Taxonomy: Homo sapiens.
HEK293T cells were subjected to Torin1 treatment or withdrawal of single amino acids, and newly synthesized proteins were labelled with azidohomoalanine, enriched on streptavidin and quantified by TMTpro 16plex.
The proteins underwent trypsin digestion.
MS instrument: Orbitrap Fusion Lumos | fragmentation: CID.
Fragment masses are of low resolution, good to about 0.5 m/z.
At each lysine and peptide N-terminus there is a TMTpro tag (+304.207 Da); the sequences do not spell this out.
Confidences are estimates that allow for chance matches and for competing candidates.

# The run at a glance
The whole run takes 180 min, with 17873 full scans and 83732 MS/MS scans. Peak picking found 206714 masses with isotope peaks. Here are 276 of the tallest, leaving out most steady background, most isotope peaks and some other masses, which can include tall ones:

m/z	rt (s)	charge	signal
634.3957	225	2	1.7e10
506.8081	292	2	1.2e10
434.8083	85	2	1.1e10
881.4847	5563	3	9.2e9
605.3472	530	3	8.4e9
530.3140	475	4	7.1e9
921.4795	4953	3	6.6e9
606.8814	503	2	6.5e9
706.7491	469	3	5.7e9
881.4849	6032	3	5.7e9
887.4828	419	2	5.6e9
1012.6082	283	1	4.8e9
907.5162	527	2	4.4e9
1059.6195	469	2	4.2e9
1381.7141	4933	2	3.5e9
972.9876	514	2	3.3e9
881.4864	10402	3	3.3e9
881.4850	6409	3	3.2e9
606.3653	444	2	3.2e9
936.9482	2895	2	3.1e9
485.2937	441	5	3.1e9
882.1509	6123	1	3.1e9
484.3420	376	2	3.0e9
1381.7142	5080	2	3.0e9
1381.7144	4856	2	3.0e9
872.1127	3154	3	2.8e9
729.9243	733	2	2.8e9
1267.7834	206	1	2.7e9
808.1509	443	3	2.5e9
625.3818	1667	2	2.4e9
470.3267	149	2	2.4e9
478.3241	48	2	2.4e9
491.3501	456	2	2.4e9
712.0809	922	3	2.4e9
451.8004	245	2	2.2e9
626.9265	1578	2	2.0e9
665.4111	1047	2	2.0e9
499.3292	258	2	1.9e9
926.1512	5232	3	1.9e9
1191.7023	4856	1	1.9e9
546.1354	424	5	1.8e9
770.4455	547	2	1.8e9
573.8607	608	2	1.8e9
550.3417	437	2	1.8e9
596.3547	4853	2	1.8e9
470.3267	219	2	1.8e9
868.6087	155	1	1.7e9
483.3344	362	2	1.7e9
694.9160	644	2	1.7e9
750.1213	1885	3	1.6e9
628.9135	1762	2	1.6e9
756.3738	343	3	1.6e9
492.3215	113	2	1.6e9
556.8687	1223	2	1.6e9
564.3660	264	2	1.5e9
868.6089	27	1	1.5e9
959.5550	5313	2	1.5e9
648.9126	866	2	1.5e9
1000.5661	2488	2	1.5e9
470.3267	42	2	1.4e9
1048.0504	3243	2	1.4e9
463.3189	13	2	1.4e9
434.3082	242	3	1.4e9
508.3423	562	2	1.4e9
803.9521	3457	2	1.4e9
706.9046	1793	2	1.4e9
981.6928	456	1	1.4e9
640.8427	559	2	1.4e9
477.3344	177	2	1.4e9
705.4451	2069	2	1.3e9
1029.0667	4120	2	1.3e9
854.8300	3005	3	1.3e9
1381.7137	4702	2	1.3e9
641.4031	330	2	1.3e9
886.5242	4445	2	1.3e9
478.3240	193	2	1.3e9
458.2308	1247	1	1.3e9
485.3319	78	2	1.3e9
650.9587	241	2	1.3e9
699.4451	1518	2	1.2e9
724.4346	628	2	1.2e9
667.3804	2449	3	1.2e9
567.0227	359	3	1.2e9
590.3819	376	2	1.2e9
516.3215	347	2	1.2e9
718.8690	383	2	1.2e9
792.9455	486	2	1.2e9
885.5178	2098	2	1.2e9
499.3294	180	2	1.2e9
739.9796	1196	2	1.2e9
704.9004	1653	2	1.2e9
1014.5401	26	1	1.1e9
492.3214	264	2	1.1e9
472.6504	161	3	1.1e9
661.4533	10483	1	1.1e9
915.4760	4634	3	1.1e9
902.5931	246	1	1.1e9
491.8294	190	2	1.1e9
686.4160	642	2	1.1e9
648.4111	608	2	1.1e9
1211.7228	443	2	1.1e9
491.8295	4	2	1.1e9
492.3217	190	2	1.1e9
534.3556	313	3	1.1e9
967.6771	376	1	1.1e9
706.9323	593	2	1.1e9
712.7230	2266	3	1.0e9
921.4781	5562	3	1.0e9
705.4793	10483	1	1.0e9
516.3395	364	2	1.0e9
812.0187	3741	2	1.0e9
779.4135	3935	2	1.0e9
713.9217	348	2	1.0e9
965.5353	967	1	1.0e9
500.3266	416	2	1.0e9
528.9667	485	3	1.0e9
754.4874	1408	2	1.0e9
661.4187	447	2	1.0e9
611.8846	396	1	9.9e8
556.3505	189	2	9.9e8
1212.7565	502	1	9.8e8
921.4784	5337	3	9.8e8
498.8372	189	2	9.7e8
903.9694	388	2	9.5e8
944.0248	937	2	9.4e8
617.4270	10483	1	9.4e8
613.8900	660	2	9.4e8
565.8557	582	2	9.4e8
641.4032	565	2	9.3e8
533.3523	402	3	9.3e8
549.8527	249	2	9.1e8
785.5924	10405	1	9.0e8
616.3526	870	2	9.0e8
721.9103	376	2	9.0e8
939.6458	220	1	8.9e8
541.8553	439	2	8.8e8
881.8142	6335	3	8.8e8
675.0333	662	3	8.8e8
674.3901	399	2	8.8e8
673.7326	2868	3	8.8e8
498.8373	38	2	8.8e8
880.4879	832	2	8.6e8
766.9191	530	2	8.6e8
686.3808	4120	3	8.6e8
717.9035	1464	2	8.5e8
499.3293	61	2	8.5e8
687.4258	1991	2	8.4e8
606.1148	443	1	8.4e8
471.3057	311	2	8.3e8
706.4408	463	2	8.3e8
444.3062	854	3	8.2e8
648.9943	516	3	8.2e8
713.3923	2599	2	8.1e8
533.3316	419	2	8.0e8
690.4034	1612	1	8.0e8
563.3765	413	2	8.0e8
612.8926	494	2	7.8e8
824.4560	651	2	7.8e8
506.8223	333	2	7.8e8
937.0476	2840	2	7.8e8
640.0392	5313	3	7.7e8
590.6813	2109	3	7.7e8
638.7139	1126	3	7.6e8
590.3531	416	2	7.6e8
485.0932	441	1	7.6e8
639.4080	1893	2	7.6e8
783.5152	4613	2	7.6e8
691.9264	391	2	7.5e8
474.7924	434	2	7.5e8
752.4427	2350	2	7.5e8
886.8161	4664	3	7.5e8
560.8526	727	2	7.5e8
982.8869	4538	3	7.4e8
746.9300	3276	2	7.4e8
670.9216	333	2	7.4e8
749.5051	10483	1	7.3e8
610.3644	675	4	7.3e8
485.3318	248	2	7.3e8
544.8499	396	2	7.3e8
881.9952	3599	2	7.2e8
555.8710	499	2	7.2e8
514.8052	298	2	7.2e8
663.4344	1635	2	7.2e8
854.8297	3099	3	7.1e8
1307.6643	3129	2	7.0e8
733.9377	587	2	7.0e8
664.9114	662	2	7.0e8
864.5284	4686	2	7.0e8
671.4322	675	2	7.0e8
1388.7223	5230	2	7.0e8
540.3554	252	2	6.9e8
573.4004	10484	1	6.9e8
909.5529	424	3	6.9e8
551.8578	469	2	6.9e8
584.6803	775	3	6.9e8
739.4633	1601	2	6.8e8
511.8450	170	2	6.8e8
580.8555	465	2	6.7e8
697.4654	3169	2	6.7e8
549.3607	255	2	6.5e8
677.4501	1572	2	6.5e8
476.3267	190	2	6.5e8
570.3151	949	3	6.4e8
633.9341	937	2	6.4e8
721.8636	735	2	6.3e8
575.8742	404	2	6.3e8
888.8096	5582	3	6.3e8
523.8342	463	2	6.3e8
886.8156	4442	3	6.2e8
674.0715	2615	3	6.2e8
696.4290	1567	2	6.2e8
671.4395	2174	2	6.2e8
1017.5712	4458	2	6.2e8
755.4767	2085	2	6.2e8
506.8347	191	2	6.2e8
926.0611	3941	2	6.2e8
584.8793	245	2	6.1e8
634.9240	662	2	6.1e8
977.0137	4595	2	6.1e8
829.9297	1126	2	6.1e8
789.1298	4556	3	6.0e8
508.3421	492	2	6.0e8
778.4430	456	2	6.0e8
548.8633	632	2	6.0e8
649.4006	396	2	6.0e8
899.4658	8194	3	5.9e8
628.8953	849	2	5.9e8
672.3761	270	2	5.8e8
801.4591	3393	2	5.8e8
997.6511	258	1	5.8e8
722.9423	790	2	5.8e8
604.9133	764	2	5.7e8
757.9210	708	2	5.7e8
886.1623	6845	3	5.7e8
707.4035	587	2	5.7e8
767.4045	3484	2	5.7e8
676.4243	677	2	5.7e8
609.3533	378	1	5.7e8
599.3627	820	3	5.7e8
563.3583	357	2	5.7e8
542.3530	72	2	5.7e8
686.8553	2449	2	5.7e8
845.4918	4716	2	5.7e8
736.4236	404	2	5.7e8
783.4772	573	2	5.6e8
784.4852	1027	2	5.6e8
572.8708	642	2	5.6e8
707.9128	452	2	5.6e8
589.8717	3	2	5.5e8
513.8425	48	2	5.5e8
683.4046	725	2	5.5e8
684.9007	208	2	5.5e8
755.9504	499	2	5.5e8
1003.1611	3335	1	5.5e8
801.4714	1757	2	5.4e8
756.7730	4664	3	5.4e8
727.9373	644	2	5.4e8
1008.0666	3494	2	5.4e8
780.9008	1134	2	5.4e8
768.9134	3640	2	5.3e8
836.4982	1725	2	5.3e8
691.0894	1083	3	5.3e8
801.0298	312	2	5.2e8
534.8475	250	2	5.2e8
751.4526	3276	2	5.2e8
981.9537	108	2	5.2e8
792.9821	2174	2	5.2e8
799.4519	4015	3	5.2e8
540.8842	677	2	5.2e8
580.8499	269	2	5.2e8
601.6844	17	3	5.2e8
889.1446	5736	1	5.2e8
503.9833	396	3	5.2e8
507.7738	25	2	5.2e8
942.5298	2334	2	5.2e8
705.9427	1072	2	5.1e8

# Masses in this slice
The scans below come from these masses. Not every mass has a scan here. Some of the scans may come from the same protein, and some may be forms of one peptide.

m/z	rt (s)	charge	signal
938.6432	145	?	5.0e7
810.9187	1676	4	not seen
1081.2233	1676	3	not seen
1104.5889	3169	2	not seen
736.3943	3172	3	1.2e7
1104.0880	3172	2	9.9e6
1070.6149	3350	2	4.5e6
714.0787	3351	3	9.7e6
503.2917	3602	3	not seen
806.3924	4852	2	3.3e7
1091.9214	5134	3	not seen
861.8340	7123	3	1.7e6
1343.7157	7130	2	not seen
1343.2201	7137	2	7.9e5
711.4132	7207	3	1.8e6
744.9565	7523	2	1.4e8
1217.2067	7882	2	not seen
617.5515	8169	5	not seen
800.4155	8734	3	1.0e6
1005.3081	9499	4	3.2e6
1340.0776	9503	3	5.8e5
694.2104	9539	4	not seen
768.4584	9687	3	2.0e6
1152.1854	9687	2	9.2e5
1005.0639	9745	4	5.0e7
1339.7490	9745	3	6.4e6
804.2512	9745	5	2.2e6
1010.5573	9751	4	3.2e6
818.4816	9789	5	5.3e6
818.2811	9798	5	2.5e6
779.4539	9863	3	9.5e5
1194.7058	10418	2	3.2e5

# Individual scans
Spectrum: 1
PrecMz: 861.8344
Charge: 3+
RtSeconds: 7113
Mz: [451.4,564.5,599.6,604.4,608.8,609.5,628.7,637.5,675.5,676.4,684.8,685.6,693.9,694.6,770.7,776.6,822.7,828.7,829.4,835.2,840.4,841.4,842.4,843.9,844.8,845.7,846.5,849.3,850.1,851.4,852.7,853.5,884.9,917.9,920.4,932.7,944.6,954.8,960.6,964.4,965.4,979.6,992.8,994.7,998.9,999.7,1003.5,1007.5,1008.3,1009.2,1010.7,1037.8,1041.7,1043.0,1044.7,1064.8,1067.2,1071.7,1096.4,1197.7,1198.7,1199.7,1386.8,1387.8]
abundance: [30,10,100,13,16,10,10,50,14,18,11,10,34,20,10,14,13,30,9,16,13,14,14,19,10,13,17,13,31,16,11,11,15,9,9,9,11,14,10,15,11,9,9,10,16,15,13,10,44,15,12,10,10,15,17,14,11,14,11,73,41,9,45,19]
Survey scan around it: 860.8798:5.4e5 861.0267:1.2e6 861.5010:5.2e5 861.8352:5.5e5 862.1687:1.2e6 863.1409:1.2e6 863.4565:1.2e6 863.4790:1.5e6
Annotated peaks: 599.6 (y11++) | 604.4 (b3) | 637.5 (b11++) | 675.5 (b4) | 676.4 (y6) | 684.8 (y13++ or b12-H2O++) | 693.9 (b12++) | 776.6 (b5) | 841.4 (b15++) | 920.4 (b7) | 954.8 (b17++) | 1003.5 (y9) | 1037.8 (b19-H2O++) | 1096.4 (b20++) | 1197.7 (y11) | 1198.7 (y11 13C) | 1386.8 (b12) | 1387.8 (b12 13C)
ID: SLVATSGPQAGLPPTLLSPVAFR (confidence 90%)
Protein: Protein downstream neighbor of Son (DONSON, Q9NYP3)

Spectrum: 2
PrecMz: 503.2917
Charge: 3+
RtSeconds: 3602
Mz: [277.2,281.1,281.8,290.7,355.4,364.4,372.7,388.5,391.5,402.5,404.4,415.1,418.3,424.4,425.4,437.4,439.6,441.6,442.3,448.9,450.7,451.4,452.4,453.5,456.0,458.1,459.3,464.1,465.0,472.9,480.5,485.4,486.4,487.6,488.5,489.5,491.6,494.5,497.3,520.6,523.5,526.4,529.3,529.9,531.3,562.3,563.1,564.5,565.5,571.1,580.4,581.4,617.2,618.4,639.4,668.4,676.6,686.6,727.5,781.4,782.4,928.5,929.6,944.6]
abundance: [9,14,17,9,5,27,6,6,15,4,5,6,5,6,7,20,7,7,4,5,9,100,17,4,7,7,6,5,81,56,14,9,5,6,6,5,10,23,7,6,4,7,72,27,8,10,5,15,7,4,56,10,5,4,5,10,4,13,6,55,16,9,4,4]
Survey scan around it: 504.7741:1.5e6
Annotated peaks: 277.2 (b2++) | 290.7 (y2++) | 364.4 (y3++) | 391.5 (b4++) | 424.4 (a1) | 451.4 (y1) | 465.0 (b5++) | 562.3 (y2-H2O) | 580.4 (y2) | 581.4 (y2 13C) | 668.4 (b3) | 727.5 (y3) | 781.4 (b4) | 782.4 (b4 13C) | 928.5 (b5) | 929.6 (b5 13C)
ID: FTDLFEK (confidence 99%)
Protein: Programmed cell death 6-interacting protein (PDCD6IP, Q8WUM4) (or a close relative)

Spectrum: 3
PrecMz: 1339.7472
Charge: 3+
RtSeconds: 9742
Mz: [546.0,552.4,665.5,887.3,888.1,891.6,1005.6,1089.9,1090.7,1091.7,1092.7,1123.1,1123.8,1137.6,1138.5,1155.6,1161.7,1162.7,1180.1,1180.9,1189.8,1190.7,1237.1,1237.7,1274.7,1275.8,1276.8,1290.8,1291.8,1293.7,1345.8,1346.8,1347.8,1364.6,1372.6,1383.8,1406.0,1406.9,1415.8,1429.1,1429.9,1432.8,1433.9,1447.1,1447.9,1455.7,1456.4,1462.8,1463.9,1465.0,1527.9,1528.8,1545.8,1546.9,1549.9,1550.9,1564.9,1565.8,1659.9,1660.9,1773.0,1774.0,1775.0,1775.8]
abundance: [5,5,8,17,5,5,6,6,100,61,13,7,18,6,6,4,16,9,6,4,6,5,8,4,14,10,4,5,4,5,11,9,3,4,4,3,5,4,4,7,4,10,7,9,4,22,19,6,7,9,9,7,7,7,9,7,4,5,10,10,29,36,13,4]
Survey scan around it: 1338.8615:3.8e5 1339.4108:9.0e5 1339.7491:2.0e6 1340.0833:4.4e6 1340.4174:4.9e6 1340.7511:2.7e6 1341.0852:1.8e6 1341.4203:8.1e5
Annotated peaks: 546.0 (y7++) | 552.4 (y2) | 665.5 (y3) | 887.3 (b15++) | 891.6 (b6) | 1005.6 (b7) | 1090.7 (y7) | 1091.7 (y7 13C) | 1123.1 (y19++) | 1161.7 (b9) | 1162.7 (b9 13C) | 1180.1 (y20++) | 1189.8 (y8) | 1190.7 (y8 13C) | 1237.1 (y21++) | 1274.7 (b10) | 1275.8 (b10 13C) | 1290.8 (y9) | 1291.8 (y9 13C) | 1293.7 (y22++) | 1345.8 (b11) | 1346.8 (b11 13C) | 1372.6 (y24++) | 1415.8 (b12-NH3) | 1432.8 (b12) | 1433.9 (b12 13C) | 1462.8 (y11) | 1527.9 (b13-H2O) | 1545.8 (b13) | 1546.9 (b13 13C) | 1549.9 (y12) | 1550.9 (y12 13C) | 1659.9 (b14) | 1660.9 (b14 13C) | 1773.0 (b15) | 1774.0 (b15 13C)
ID: EATTLANGVLASLNLPAAIEDVSGDTVPQSILTK (confidence 99%)
Protein: Programmed cell death 6-interacting protein (PDCD6IP, Q8WUM4)

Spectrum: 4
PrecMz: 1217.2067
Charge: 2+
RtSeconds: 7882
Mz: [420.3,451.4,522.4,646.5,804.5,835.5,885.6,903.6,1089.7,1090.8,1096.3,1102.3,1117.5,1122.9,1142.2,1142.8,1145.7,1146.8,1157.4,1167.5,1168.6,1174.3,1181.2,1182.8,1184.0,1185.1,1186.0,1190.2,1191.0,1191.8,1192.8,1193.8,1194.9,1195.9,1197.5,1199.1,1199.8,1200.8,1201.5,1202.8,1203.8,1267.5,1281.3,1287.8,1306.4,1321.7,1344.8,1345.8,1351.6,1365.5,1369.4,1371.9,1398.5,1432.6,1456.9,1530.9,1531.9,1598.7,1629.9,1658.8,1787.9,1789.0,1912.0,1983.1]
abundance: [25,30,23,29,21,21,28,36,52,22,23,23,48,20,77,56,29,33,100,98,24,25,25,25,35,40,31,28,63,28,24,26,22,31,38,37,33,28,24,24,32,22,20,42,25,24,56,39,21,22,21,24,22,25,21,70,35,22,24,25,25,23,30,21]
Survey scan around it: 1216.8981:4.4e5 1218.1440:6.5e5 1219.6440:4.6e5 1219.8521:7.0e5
Annotated peaks: 420.3 (b1) | 451.4 (y1) | 522.4 (y2) | 646.5 (b3) | 804.5 (b5) | 835.5 (y5) | 885.6 (b6-H2O) | 903.6 (b6) | 1089.7 (b7) | 1090.8 (b7 13C) | 1146.8 (b8) | 1203.8 (b9) | 1287.8 (y10) | 1344.8 (y11) | 1345.8 (y11 13C) | 1371.9 (b11) | 1530.9 (y12) | 1531.9 (y12 13C) | 1629.9 (y13) | 1787.9 (y15) | 1789.0 (y15 13C) | 1912.0 (b16) | 1983.1 (b17)
ID: DLLGTVWGGPANLEAIAK (confidence 99%)
Protein: Ethylmalonyl-CoA decarboxylase (ECHDC1, Q9NTX5)

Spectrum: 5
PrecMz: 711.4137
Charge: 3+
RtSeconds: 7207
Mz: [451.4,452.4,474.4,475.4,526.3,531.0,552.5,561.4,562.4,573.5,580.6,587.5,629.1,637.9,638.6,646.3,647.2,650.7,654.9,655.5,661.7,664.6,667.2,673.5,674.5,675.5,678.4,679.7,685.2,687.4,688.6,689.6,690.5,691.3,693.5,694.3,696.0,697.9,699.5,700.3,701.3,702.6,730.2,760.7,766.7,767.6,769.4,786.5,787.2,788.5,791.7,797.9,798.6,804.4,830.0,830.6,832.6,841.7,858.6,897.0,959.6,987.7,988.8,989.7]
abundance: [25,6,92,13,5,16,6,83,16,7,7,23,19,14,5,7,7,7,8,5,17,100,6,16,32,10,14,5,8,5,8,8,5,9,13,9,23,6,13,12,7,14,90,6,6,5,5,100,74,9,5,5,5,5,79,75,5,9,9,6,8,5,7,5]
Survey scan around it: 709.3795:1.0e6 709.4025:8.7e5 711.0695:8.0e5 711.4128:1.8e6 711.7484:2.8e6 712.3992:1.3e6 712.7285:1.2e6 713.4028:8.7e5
Annotated peaks: 474.4 (y4) | 475.4 (y4 13C) | 531.0 (b9++) | 561.4 (y5) | 562.4 (y5 13C) | 587.5 (b10++) | 629.1 (b11-H2O++) | 637.9 (b11++) | 664.6 (b12-H2O++) | 673.5 (b12++) | 674.5 (y6) | 675.5 (y6 13C) | 688.6 (b5) | 730.2 (b13++) | 786.5 (b14++) | 830.0 (b15++) | 832.6 (b7) | 858.6 (y8) | 959.6 (y9)
ID: AAGLAGSDLITALISPTTR (confidence 99%)
Protein: Protein downstream neighbor of Son (DONSON, Q9NYP3)

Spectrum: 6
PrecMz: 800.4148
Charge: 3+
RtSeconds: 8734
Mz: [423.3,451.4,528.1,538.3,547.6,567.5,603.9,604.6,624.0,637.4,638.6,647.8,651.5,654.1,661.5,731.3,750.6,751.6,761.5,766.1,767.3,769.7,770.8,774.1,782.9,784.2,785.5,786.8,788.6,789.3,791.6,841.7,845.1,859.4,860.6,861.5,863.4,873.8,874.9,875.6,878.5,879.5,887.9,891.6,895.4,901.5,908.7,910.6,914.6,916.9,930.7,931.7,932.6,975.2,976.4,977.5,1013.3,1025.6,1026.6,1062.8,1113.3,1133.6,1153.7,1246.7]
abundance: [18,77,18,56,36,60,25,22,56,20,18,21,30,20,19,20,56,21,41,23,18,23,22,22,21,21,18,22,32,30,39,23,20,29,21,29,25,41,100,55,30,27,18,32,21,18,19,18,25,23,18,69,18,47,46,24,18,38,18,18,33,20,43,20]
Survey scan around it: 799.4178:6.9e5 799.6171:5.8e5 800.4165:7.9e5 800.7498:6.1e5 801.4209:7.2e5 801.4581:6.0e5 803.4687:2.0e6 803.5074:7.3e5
Annotated peaks: 423.3 (y3) | 538.3 (y4) | 624.0 (b8++) | 651.5 (y5) | 761.5 (b10++) | 861.5 (y7-NH3) | 874.9 (b12++) | 878.5 (y7) | 891.6 (b5) | 931.7 (b13++) | 1025.6 (y8) | 1026.6 (y8 13C) | 1062.8 (b15++) | 1113.3 (b16++) | 1133.6 (b7) | 1153.7 (y9) | 1246.7 (b8)
ID: LDDGWNQIQFNLLDFTR (confidence 90%)
Protein: Cilia- and flagella-associated protein 20 (CFAP20, Q9Y6A4)

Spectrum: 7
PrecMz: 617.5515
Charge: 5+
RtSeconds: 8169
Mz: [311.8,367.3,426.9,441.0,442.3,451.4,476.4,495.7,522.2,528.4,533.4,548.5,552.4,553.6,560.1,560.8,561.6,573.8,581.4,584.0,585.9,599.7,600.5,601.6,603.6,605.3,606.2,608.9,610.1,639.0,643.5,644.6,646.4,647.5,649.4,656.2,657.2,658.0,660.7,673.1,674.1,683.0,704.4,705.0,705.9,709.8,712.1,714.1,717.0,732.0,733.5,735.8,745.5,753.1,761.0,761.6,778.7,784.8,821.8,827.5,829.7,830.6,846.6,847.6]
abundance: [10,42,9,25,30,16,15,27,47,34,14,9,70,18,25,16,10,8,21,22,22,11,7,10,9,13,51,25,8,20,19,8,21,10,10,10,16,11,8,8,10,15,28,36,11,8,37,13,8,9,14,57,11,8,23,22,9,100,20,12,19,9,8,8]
Annotated peaks: 367.3 (b3++) | 442.3 (b1) | 476.4 (b5++) | 522.2 (b11+++) | 533.4 (y5) | 548.5 (b7++) | 584.0 (b8++) | 605.3 (b2) | 646.4 (y6) | 647.5 (y6 13C) | 712.1 (y17+++) | 733.5 (b3) | 735.8 (y18+++) | 745.5 (y7) | 761.0 (y11++) | 784.8 (y19+++) | 829.7 (y12++) | 846.6 (y8)
ID: HYQFASGAFLHIKETVLSALSR (confidence 99%)
Protein: Programmed cell death 6-interacting protein (PDCD6IP, Q8WUM4)

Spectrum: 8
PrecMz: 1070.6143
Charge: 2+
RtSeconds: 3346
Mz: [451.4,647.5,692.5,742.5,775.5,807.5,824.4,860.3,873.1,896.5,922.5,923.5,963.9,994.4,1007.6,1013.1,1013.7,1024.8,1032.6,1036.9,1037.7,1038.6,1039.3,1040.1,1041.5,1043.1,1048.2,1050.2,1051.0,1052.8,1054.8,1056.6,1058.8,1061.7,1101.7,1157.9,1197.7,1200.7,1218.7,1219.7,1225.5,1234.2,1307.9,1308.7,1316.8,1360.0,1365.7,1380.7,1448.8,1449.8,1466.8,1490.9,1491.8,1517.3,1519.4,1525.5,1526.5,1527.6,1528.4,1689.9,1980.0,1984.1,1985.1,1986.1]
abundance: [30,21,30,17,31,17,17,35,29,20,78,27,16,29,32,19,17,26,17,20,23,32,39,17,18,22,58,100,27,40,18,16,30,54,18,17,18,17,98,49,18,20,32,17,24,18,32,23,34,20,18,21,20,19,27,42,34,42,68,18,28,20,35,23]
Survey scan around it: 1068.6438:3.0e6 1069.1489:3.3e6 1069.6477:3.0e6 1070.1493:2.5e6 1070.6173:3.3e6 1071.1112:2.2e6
Annotated peaks: 451.4 (y1) | 647.5 (b3) | 692.5 (y3) | 775.5 (b4) | 807.5 (y4) | 922.5 (b5) | 923.5 (b5 13C) | 1007.6 (y6) | 1061.7 (p-H2O++) | 1200.7 (y9-H2O) | 1218.7 (y9) | 1219.7 (y9 13C) | 1316.8 (b10-NH3) | 1365.7 (y10) | 1448.8 (b11) | 1449.8 (b11 13C) | 1689.9 (b13)
ID: TLQQFPGGSIDLQK (confidence 99%)
Protein: Ethylmalonyl-CoA decarboxylase (ECHDC1, Q9NTX5)

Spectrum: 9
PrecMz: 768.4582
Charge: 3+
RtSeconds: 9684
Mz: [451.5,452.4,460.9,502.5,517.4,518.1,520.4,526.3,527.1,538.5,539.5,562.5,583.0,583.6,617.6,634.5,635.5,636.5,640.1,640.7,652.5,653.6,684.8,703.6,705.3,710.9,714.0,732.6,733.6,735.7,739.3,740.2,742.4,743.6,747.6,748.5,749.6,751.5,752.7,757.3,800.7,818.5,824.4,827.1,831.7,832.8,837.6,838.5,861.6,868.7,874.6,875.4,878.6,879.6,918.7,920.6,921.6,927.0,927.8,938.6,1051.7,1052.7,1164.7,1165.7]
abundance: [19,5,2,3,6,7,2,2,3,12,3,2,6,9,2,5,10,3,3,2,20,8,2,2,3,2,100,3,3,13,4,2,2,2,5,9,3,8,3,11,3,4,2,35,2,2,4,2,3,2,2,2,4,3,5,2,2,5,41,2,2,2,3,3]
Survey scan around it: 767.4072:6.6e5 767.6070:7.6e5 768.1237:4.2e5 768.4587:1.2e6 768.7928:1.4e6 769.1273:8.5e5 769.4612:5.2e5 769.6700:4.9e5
Annotated peaks: 451.5 (y1) | 452.4 (y1 13C) | 520.4 (y2-H2O) | 538.5 (y2) | 539.5 (y2 13C) | 583.0 (b8++) | 634.5 (y3-H2O) | 635.5 (y3-NH3) | 636.5 (y3-NH3 13C) | 652.5 (y3) | 653.6 (y3 13C) | 747.6 (y4-H2O) | 748.5 (y4-NH3) | 749.6 (y4-NH3 13C) | 837.6 (b5) | 838.5 (b5 13C) | 861.6 (y5-NH3) | 878.6 (y5) | 879.6 (y5 13C) | 920.6 (b6-H2O) | 938.6 (b6) | 1051.7 (b7) | 1164.7 (b8)
ID: GINTFTLLNFLINSK (confidence 99%)
Protein: Protein downstream neighbor of Son (DONSON, Q9NYP3)

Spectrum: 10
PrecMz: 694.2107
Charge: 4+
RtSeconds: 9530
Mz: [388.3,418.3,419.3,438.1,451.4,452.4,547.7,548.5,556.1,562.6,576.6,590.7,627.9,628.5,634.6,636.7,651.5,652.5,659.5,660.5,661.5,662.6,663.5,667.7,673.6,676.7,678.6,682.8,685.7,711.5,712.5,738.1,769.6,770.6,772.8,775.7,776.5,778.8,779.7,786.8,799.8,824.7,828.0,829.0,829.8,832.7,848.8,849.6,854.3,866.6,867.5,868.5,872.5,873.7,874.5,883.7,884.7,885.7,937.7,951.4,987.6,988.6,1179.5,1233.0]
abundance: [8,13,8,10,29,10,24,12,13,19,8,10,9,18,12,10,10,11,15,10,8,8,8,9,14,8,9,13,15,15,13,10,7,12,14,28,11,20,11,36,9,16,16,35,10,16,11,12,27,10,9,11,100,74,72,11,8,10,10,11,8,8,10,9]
Annotated peaks: 388.3 (b4++) | 418.3 (b1) | 451.4 (y1) | 452.4 (y1 13C) | 556.1 (y4++) | 590.7 (y7+++) | 662.6 (b3) | 829.0 (y6++) | 832.7 (b9++) | 883.7 (y2) | 987.6 (b6-H2O)
ID: LPFLVMIIKNLKK (confidence 95%)
Protein: Cilia- and flagella-associated protein 20 (CFAP20, Q9Y6A4)

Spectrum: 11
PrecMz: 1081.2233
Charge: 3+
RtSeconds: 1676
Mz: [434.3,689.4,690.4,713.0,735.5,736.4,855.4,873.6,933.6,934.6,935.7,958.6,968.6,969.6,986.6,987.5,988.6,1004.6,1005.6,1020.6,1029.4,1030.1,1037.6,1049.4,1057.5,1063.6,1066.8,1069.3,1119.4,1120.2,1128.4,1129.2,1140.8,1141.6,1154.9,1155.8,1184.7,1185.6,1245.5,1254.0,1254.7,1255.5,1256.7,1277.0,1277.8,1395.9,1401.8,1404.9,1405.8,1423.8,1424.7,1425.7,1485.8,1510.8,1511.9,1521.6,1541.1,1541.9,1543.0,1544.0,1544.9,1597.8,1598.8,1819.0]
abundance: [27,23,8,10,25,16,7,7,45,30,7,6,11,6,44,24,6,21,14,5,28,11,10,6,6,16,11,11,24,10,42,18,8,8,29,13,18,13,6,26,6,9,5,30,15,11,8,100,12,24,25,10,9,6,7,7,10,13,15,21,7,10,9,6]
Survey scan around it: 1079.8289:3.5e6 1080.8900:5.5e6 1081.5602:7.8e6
Annotated peaks: 434.3 (b1) | 689.4 (b4) | 690.4 (b4 13C) | 735.5 (y7) | 873.6 (b6) | 933.6 (y9) | 934.6 (y9 13C) | 968.6 (b7-H2O) | 969.6 (b7-H2O 13C) | 986.6 (b7) | 1004.6 (y10) | 1005.6 (y10 13C) | 1020.6 (y21-H2O++) | 1029.4 (y21++) | 1128.4 (y23++) | 1184.7 (b9) | 1185.6 (b9 13C) | 1254.0 (b23++) | 1277.0 (y26++) | 1395.9 (y29-H2O++) | 1401.8 (b26++) | 1404.9 (y29++) | 1423.8 (y15) | 1424.7 (y15 13C) | 1485.8 (b28++) | 1510.8 (y16) | 1511.9 (y16 13C) | 1597.8 (y17) | 1598.8 (y17 13C) | 1819.0 (b15)
ID: EPSAPSIPTPAYQ[Deamidated]SSPAGGHAPTPPTPAPR (confidence 80%)
Protein: Programmed cell death 6-interacting protein (PDCD6IP, Q8WUM4), if the peptide is right

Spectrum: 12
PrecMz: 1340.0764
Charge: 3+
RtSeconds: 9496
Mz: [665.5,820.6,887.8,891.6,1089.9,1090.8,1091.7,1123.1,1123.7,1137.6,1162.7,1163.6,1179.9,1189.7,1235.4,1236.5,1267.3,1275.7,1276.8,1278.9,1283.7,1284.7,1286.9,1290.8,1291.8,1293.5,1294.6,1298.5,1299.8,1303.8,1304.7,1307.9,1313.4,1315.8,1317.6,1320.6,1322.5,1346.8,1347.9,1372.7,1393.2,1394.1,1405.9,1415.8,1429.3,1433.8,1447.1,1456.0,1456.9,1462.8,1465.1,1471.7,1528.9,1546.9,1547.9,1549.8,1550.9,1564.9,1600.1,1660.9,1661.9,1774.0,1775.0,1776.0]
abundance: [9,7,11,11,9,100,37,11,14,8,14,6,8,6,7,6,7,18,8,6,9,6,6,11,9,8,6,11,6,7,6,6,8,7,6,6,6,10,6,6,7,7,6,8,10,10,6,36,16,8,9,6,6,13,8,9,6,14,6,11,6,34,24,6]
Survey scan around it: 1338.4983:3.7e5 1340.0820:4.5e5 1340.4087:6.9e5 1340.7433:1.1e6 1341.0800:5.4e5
Compared with scan 3, the neutral mass is about 0.99 Da heavier. Shared peaks include scan 3's y7, y8, y9, y11, y12, y19++, y20++ and y22++.
Annotated peaks: 665.5 (y3) | 820.6 (b5) | 891.6 (b6) | 1090.8 (y7) | 1091.7 (y7 13C) | 1123.1 (y19++) | 1162.7 (b9) | 1163.6 (b9 13C) | 1179.9 (y20++) | 1189.7 (y8) | 1235.4 (b22++) | 1275.7 (b10) | 1276.8 (b10 13C) | 1278.9 (b23++) | 1290.8 (y9) | 1291.8 (y9 13C) | 1293.5 (y22++) | 1346.8 (b11) | 1347.9 (b11 13C) | 1405.9 (y10) | 1433.8 (b12) | 1456.0 (b27-H2O++) | 1462.8 (y11) | 1465.1 (b27++) | 1528.9 (b13-H2O) | 1546.9 (b13) | 1547.9 (b13 13C) | 1549.8 (y12) | 1550.9 (y12 13C) | 1600.1 (y29++) | 1660.9 (b14) | 1661.9 (b14 13C) | 1774.0 (b15) | 1775.0 (b15 13C)
ID: EATTLAN[Deamidated]GVLASLNLPAAIEDVSGDTVPQSILTK (confidence 85%)
Protein: Programmed cell death 6-interacting protein (PDCD6IP, Q8WUM4)

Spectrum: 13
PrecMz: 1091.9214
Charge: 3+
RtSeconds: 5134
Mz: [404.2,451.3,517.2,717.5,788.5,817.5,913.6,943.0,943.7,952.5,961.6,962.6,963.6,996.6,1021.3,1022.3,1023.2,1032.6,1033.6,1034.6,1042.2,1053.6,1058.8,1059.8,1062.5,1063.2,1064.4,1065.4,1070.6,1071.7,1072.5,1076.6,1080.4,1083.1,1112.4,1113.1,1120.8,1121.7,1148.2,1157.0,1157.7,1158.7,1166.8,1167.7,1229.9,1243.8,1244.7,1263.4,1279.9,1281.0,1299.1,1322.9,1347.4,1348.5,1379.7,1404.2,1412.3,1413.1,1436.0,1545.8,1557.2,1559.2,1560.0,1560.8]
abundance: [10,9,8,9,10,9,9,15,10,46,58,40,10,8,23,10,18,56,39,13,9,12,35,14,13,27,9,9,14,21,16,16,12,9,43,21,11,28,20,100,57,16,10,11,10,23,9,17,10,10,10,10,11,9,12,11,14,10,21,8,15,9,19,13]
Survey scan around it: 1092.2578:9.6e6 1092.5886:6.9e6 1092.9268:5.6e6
Annotated peaks: 404.2 (y4++) | 451.3 (y1) | 961.6 (y6) | 962.6 (y6 13C) | 996.6 (b6) | 1021.3 (b16++) | 1032.6 (y7) | 1033.6 (y7 13C) | 1053.6 (b7) | 1071.7 (b17++) | 1112.4 (b18-H2O++) | 1157.0 (b19++) | 1166.8 (b8) | 1279.9 (b9) | 1281.0 (b9 13C)
ID: HNVEVLGILSDDVETDTVAPGENLK as its M+1 isotope (confidence 20%); alternatively HN[Deamidated]VEVLGILSDDVETDTVAPGENLK (confidence 20%); alternatively HNVEVLGILSDDVETDTVAPGEN[Deamidated]LK (confidence 10%)
Protein: Eukaryotic peptide chain release factor GTP-binding subunit ERF3A (GSPT1, P15170), if the peptide is right

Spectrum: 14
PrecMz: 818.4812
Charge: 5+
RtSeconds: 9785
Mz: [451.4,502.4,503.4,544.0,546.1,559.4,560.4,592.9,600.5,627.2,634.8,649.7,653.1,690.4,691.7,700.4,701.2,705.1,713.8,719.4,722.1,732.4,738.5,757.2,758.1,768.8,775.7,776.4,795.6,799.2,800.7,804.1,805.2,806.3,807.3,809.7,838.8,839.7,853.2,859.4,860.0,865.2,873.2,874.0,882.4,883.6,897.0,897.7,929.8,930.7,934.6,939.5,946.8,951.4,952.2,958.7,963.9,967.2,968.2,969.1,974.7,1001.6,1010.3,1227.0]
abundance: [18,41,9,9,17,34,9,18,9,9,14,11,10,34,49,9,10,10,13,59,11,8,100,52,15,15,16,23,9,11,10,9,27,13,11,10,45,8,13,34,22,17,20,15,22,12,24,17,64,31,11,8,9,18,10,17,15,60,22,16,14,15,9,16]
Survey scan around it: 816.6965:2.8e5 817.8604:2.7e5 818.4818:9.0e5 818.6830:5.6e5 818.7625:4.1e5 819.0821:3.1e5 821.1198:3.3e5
Annotated peaks: 451.4 (y1) | 795.6 (b4) | 838.8 (b12++) | 859.4 (y14+++) | 882.4 (b5) | 929.8 (b14-H2O++) | 939.5 (b6) | 967.2 (b15++) | 1001.6 (b16-H2O++ or y18+++) | 1227.0 (b17++)
ID: NTFQSGFLSILYSIGSKPLQIWDKK as its M+1 isotope (confidence 95%)
Protein: Cilia- and flagella-associated protein 20 (CFAP20, Q9Y6A4)

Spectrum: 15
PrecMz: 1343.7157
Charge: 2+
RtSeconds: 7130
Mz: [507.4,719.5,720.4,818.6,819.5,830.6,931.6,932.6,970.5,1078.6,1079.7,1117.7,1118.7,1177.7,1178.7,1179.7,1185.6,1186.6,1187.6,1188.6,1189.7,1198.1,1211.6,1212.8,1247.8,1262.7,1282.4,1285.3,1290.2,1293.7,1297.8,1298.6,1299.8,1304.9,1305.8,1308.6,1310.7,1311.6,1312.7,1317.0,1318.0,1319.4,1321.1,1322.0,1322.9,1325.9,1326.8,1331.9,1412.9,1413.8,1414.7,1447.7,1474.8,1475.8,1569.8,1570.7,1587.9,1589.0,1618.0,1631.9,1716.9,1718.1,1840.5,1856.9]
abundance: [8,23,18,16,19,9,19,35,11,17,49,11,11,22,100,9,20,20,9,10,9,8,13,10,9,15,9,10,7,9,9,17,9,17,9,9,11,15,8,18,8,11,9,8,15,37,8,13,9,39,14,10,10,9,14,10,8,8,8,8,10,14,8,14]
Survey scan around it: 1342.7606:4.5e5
Annotated peaks: 830.6 (b5) | 970.5 (y6) | 1117.7 (b8) | 1293.7 (y9-H2O) | 1311.6 (y9) | 1312.7 (y9 13C) | 1474.8 (b11) | 1475.8 (b11 13C) | 1569.8 (y11) | 1570.7 (y11 13C) | 1587.9 (b12) | 1589.0 (b12 13C) | 1716.9 (b13) | 1856.9 (y14)
ID: NALNIGMVEEVLQ[Deamidated]SSDETK (confidence 70%); alternatively NALNIGMVEEVLQSSDETK as its M+1 isotope (confidence 10%)
A deamidated peptide is hard to tell from a heavier isotope of the unmodified one.
Protein: Ethylmalonyl-CoA decarboxylase (ECHDC1, Q9NTX5), if the peptide is right

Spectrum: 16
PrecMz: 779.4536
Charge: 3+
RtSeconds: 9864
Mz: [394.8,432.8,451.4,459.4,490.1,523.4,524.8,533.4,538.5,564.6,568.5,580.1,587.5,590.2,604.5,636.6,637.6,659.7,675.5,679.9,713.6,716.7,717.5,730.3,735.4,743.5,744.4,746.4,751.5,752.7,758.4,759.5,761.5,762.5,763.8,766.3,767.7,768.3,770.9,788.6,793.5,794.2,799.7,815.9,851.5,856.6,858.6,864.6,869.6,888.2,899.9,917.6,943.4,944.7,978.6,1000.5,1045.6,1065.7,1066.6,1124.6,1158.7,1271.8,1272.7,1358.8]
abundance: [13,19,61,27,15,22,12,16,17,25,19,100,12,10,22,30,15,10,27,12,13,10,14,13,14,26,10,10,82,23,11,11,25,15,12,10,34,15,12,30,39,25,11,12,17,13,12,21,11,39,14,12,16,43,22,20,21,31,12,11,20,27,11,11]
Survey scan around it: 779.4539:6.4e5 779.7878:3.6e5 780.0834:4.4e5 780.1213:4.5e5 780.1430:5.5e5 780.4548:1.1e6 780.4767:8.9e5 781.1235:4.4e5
Annotated peaks: 451.4 (y1) | 490.1 (y5++) | 533.4 (y6++) | 580.1 (b7++) | 587.5 (y2-NH3) | 590.2 (y7++) | 604.5 (y2) | 636.6 (b8++) | 675.5 (b3) | 679.9 (b9++) | 751.5 (y3) | 752.7 (y3 13C) | 788.6 (b4) | 793.5 (b11++) | 864.6 (y4) | 888.2 (y12++) | 917.6 (b5) | 978.6 (y5) | 1045.6 (b6) | 1065.7 (y6) | 1066.6 (y6 13C) | 1158.7 (b7) | 1271.8 (b8) | 1272.7 (b8 13C) | 1358.8 (b9)
ID: QEIIEQLLSNIFH[Oxidation]K (confidence 90%)
Protein: Serine/threonine-protein phosphatase 6 regulatory subunit 3 (PPP6R3, Q5H9R7)

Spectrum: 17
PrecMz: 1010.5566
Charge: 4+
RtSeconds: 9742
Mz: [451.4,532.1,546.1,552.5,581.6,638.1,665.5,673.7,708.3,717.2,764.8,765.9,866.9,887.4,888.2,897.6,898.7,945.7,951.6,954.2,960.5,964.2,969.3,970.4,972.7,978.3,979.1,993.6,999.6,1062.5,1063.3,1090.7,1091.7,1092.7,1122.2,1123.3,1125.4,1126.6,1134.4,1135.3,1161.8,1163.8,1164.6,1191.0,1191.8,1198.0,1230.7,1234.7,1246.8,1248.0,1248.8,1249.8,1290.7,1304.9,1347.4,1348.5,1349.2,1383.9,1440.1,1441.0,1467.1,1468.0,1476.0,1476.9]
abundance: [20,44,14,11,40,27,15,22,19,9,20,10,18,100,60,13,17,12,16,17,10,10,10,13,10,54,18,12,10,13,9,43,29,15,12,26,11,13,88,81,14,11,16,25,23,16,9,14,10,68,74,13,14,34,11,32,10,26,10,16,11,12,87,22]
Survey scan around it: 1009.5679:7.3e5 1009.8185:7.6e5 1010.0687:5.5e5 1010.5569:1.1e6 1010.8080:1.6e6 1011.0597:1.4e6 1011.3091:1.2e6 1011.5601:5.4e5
Annotated peaks: 451.4 (y1) | 532.1 (b8++) | 546.1 (y7++) | 552.5 (y2) | 581.6 (b9++) | 665.5 (y3) | 993.6 (y6) | 1062.5 (b8) | 1090.7 (y7) | 1091.7 (y7 13C) | 1134.4 (y19++) | 1161.8 (b9) | 1191.0 (y20++) | 1234.7 (b22++) | 1248.0 (y21++) | 1290.7 (y9) | 1440.1 (y25++)
ID: EATTLANGVLASLNLPAAIEDVSGDTVPQSILTK with a sodium ion in place of a proton (+21.982 Da) (unlocalised) (confidence 40%)
Protein: Programmed cell death 6-interacting protein (PDCD6IP, Q8WUM4), if the peptide is right

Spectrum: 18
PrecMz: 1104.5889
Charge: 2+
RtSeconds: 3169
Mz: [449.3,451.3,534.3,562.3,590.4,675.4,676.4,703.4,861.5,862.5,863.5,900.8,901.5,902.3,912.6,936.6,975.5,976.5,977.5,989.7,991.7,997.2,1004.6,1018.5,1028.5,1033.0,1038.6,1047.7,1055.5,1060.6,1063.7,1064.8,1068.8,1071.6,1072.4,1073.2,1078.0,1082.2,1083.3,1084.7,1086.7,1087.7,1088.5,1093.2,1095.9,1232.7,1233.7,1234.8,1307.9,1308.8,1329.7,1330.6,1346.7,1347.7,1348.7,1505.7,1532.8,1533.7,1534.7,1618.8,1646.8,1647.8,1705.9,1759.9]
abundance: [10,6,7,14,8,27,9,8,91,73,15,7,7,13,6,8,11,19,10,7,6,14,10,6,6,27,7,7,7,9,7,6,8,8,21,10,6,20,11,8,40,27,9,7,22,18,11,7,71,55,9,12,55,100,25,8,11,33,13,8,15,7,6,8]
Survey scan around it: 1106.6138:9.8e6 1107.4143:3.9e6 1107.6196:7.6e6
Annotated peaks: 449.3 (b2) | 534.3 (a3) | 562.3 (b3) | 590.4 (y5) | 675.4 (b4) | 676.4 (b4 13C) | 703.4 (y6) | 861.5 (b5 or y8) | 975.5 (b6) | 976.5 (y9) | 977.5 (y9 13C) | 1086.7 (b7-NH3) | 1087.7 (b7-NH3 13C) | 1095.9 (p-H2O++) | 1232.7 (b8) | 1233.7 (y11) | 1234.8 (y11 13C) | 1329.7 (b9-H2O) | 1330.6 (b9-NH3 or y12-NH3) | 1347.7 (y12) | 1348.7 (y12 13C) | 1505.7 (b11) | 1533.7 (y13) | 1534.7 (y13 13C) | 1618.8 (b12) | 1646.8 (y14) | 1647.8 (y14 13C) | 1705.9 (b13) | 1759.9 (y15)
ID: GSLLWNQQ[Deamidated]DGTLSLSQR (confidence 30%); alternatively GSLLWNQ[Deamidated]QDGTLSLSQR (confidence 5%)
Localization is not certain.
Protein: ER membrane protein complex subunit 10 (EMC10, Q5UCC4), if the peptide is right

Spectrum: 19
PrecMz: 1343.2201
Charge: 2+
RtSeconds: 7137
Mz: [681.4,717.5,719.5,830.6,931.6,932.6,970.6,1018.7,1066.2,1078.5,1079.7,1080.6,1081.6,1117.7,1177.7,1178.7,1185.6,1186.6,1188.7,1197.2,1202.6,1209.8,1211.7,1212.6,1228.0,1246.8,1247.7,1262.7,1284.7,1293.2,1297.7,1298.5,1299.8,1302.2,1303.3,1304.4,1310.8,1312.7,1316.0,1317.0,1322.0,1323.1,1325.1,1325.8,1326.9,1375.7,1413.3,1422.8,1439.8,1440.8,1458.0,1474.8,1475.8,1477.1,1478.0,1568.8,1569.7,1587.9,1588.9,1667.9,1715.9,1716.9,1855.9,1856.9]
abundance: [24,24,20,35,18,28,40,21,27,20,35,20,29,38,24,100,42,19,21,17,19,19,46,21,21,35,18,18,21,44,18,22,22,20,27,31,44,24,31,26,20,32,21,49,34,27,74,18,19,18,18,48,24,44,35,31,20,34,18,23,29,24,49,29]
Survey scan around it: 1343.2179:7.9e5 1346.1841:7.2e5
Annotated peaks: 681.4 (y3) | 717.5 (b4) | 830.6 (b5) | 970.6 (y6) | 1018.7 (b7) | 1081.6 (y7-NH3) | 1117.7 (b8) | 1211.7 (y8) | 1212.6 (y8 13C) | 1246.8 (b9) | 1247.7 (b9 13C) | 1310.8 (y9) | 1375.7 (b10) | 1422.8 (y10-NH3) | 1439.8 (y10) | 1440.8 (y10 13C) | 1474.8 (b11) | 1475.8 (b11 13C) | 1568.8 (y11) | 1569.7 (y11 13C) | 1587.9 (b12) | 1588.9 (b12 13C) | 1667.9 (y12) | 1715.9 (b13) | 1716.9 (b13 13C) | 1855.9 (y14) | 1856.9 (y14 13C)
ID: NALNIGMVEEVLQSSDETK (confidence 99%)
Protein: Ethylmalonyl-CoA decarboxylase (ECHDC1, Q9NTX5)

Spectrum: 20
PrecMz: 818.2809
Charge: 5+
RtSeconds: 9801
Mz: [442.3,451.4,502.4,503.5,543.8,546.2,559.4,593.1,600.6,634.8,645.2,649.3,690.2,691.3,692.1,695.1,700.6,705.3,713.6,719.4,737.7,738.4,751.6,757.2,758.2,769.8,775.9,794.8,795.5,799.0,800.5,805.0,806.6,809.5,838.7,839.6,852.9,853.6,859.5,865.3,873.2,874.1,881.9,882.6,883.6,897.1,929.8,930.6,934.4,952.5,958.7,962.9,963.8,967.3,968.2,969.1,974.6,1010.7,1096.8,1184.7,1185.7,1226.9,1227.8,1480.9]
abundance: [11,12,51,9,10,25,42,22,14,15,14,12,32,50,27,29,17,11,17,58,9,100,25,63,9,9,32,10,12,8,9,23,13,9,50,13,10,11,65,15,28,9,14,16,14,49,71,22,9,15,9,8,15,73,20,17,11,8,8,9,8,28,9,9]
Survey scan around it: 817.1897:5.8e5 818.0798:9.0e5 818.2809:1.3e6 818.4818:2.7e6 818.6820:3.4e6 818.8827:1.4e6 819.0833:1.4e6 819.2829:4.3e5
Annotated peaks: 451.4 (y1) | 593.1 (y4++) | 649.3 (b3-H2O or y5++) | 713.6 (y6++) | 757.2 (b11++) | 775.9 (y12+++) | 795.5 (b4) | 805.0 (y13+++) | 838.7 (b12++) | 859.5 (y14+++) | 873.2 (b13-H2O++) | 881.9 (b13++) | 897.1 (y15+++) | 929.8 (b14-H2O++) | 963.8 (y17+++) | 967.3 (b15++) | 1010.7 (b16++) | 1184.7 (y4) | 1185.7 (y4 13C) | 1226.9 (b17++)
ID: NTFQSGFLSILYSIGSKPLQIWDKK (confidence 99%)
Protein: Cilia- and flagella-associated protein 20 (CFAP20, Q9Y6A4)

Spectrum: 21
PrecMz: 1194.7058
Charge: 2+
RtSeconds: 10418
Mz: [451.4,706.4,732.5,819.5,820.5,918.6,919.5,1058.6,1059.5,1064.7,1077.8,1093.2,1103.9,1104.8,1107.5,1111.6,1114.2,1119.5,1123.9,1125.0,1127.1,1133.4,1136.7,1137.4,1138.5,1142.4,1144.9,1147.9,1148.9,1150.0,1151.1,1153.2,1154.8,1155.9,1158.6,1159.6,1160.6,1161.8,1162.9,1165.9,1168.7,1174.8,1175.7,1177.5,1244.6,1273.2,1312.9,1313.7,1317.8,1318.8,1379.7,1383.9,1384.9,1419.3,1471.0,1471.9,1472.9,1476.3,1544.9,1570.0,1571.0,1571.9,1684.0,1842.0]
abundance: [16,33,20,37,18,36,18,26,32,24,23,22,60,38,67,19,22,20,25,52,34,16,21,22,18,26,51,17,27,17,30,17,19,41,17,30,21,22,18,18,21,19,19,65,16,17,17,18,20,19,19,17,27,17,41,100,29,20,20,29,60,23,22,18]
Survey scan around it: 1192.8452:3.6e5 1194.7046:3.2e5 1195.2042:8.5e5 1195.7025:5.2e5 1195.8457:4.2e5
Annotated peaks: 706.4 (b4) | 732.5 (y6) | 819.5 (b5) | 820.5 (b5 13C) | 918.6 (b6) | 919.5 (b6 13C) | 1058.6 (b8-H2O) | 1059.5 (b8-NH3) | 1312.9 (y11) | 1317.8 (b10) | 1318.8 (b10 13C) | 1383.9 (y12) | 1471.0 (y13) | 1570.0 (y14)
ID: NESAIVSAIQILLTLLETR (confidence 90%)
Protein: Serine/threonine-protein phosphatase 6 regulatory subunit 3 (PPP6R3, Q5H9R7)

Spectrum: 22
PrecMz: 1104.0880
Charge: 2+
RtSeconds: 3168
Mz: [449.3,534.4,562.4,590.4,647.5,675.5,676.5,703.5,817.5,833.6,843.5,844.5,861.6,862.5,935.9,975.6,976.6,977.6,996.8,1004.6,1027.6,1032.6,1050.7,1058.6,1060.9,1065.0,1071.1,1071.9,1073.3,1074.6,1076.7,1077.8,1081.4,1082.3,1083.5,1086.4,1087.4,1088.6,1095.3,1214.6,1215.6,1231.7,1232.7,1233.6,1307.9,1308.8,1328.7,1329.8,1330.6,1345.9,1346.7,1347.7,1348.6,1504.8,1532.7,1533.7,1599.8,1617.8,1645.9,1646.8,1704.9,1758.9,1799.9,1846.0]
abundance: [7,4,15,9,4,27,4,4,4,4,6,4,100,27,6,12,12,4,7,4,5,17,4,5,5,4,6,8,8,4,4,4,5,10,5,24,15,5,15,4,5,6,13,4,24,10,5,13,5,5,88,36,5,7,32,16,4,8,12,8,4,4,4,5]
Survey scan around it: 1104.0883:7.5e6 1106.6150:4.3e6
Annotated peaks: 449.3 (b2) | 534.4 (a3) | 562.4 (b3) | 590.4 (y5) | 647.5 (a4) | 675.5 (b4) | 676.5 (b4 13C) | 703.5 (y6) | 833.6 (a5) | 861.6 (y8 or b5) | 975.6 (b6) | 976.6 (y9) | 977.6 (y9 13C) | 1095.3 (p-H2O++) | 1215.6 (y11-NH3) | 1231.7 (b8) | 1232.7 (y11) | 1233.6 (y11 13C) | 1329.8 (b9-NH3) | 1330.6 (b9-NH3 13C) | 1346.7 (y12) | 1347.7 (y12 13C) | 1504.8 (b11) | 1532.7 (y13) | 1533.7 (y13 13C) | 1599.8 (b12-H2O) | 1617.8 (b12) | 1645.9 (y14) | 1646.8 (y14 13C) | 1704.9 (b13) | 1758.9 (y15) | 1846.0 (y16)
ID: GSLLWNQQDGTLSLSQR (confidence 99%)
Protein: ER membrane protein complex subunit 10 (EMC10, Q5UCC4)

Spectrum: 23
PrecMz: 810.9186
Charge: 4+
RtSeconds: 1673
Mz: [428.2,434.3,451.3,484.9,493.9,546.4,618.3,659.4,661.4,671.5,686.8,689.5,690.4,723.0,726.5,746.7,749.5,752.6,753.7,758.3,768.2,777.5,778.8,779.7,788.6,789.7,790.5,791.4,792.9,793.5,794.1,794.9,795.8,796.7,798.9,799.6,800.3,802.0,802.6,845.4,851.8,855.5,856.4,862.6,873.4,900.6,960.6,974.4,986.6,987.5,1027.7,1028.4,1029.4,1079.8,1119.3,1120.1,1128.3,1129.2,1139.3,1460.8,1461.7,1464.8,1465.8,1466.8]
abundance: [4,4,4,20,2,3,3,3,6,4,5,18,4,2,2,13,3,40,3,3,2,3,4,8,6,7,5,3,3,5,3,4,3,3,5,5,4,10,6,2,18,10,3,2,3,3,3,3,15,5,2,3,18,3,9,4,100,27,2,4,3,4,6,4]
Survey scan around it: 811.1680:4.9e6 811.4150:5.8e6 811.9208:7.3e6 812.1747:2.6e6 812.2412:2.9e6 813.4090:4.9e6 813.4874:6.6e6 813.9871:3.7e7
Annotated peaks: 434.3 (b1) | 618.3 (b3) | 689.5 (b4) | 690.4 (b4 13C) | 752.6 (y23+++) | 799.6 (y17++) | 851.8 (y26+++) | 855.5 (b6-H2O) | 856.4 (b6-H2O 13C) | 873.4 (b6) | 986.6 (b7) | 1029.4 (y21++) | 1119.3 (b20++ or y23-H2O++) | 1128.3 (y23++)
ID: EPSAPSIPTPAYQSSPAGGHAPTPPTPAPR (confidence 90%)
Protein: Programmed cell death 6-interacting protein (PDCD6IP, Q8WUM4)

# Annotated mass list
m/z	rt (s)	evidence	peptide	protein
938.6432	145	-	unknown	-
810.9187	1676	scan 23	EPSAPSIPTPAYQSSPAGGHAPTPPTPAPR	PDCD6IP
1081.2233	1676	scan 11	EPSAPSIPTPAYQ[Deamidated]SSPAGGHAPTPPTPAPR (uncertain)	PDCD6IP, if the peptide is right
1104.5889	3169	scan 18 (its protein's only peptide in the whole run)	GSLLWNQQ[Deamidated]DGTLSLSQR (only a guess)	EMC10, if the peptide is right (rests on one peptide)
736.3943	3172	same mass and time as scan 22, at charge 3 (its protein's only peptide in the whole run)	GSLLWNQQDGTLSLSQR	EMC10 (rests on one peptide)
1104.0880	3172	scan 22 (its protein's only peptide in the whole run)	GSLLWNQQDGTLSLSQR	EMC10 (rests on one peptide)
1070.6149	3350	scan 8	TLQQFPGGSIDLQK	ECHDC1
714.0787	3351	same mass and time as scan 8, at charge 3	TLQQFPGGSIDLQK	ECHDC1
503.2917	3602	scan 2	FTDLFEK	PDCD6IP (or a close relative)
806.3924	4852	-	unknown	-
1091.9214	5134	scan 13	HNVEVLGILSDDVETDTVAPGENLK as its M+1 isotope (only a guess)	GSPT1, if the peptide is right
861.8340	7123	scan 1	SLVATSGPQAGLPPTLLSPVAFR	DONSON
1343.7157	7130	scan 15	NALNIGMVEEVLQ[Deamidated]SSDETK (uncertain)	ECHDC1, if the peptide is right
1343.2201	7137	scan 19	NALNIGMVEEVLQSSDETK	ECHDC1
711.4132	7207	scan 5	AAGLAGSDLITALISPTTR	DONSON
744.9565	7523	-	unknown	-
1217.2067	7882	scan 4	DLLGTVWGGPANLEAIAK	ECHDC1
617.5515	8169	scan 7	HYQFASGAFLHIKETVLSALSR	PDCD6IP
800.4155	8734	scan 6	LDDGWNQIQFNLLDFTR	CFAP20
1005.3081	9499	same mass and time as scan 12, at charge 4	EATTLAN[Deamidated]GVLASLNLPAAIEDVSGDTVPQSILTK	PDCD6IP
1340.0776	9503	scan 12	EATTLAN[Deamidated]GVLASLNLPAAIEDVSGDTVPQSILTK	PDCD6IP
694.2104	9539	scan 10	LPFLVMIIKNLKK	CFAP20
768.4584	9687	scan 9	GINTFTLLNFLINSK	DONSON
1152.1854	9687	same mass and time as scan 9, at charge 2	GINTFTLLNFLINSK	DONSON
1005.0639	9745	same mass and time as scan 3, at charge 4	EATTLANGVLASLNLPAAIEDVSGDTVPQSILTK	PDCD6IP
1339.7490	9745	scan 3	EATTLANGVLASLNLPAAIEDVSGDTVPQSILTK	PDCD6IP
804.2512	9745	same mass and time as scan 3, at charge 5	EATTLANGVLASLNLPAAIEDVSGDTVPQSILTK	PDCD6IP
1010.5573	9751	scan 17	EATTLANGVLASLNLPAAIEDVSGDTVPQSILTK with a sodium ion in place of a proton (+21.982 Da) (unlocalised) (only a guess)	PDCD6IP, if the peptide is right
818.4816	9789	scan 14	NTFQSGFLSILYSIGSKPLQIWDKK as its M+1 isotope	CFAP20
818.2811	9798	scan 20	NTFQSGFLSILYSIGSKPLQIWDKK	CFAP20
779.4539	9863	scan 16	QEIIEQLLSNIFH[Oxidation]K	PPP6R3
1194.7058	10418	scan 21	NESAIVSAIQILLTLLETR	PPP6R3

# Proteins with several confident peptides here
- Scans 1, 5 and 9: 3 peptides of Protein downstream neighbor of Son (DONSON, Q9NYP3). These scans cover residues 294-312 and 405-442 of its 566 residues.
- Scans 2, 3, 7, 12 and 23: 4 peptides of Programmed cell death 6-interacting protein (PDCD6IP, Q8WUM4). These scans cover residues 152-173, 351-357, 387-420 and 716-745 of its 868 residues. 1 of the peptides could also come from a close relative. Scans 11 and 17 may belong here too.
- Scans 4, 8 and 19: 3 peptides of Ethylmalonyl-CoA decarboxylase (ECHDC1, Q9NTX5). These scans cover residues 46-59, 222-240 and 284-301 of its 307 residues. Scan 15 may belong here too.
- Scans 6, 10, 14 and 20: 3 peptides of Cilia- and flagella-associated protein 20 (CFAP20, Q9Y6A4). These scans cover residues 4-28, 73-85 and 125-141 of its 193 residues.
- Scans 16 and 21: 2 peptides of Serine/threonine-protein phosphatase 6 regulatory subunit 3 (PPP6R3, Q5H9R7). These scans cover residues 245-258 and 261-279 of its 873 residues.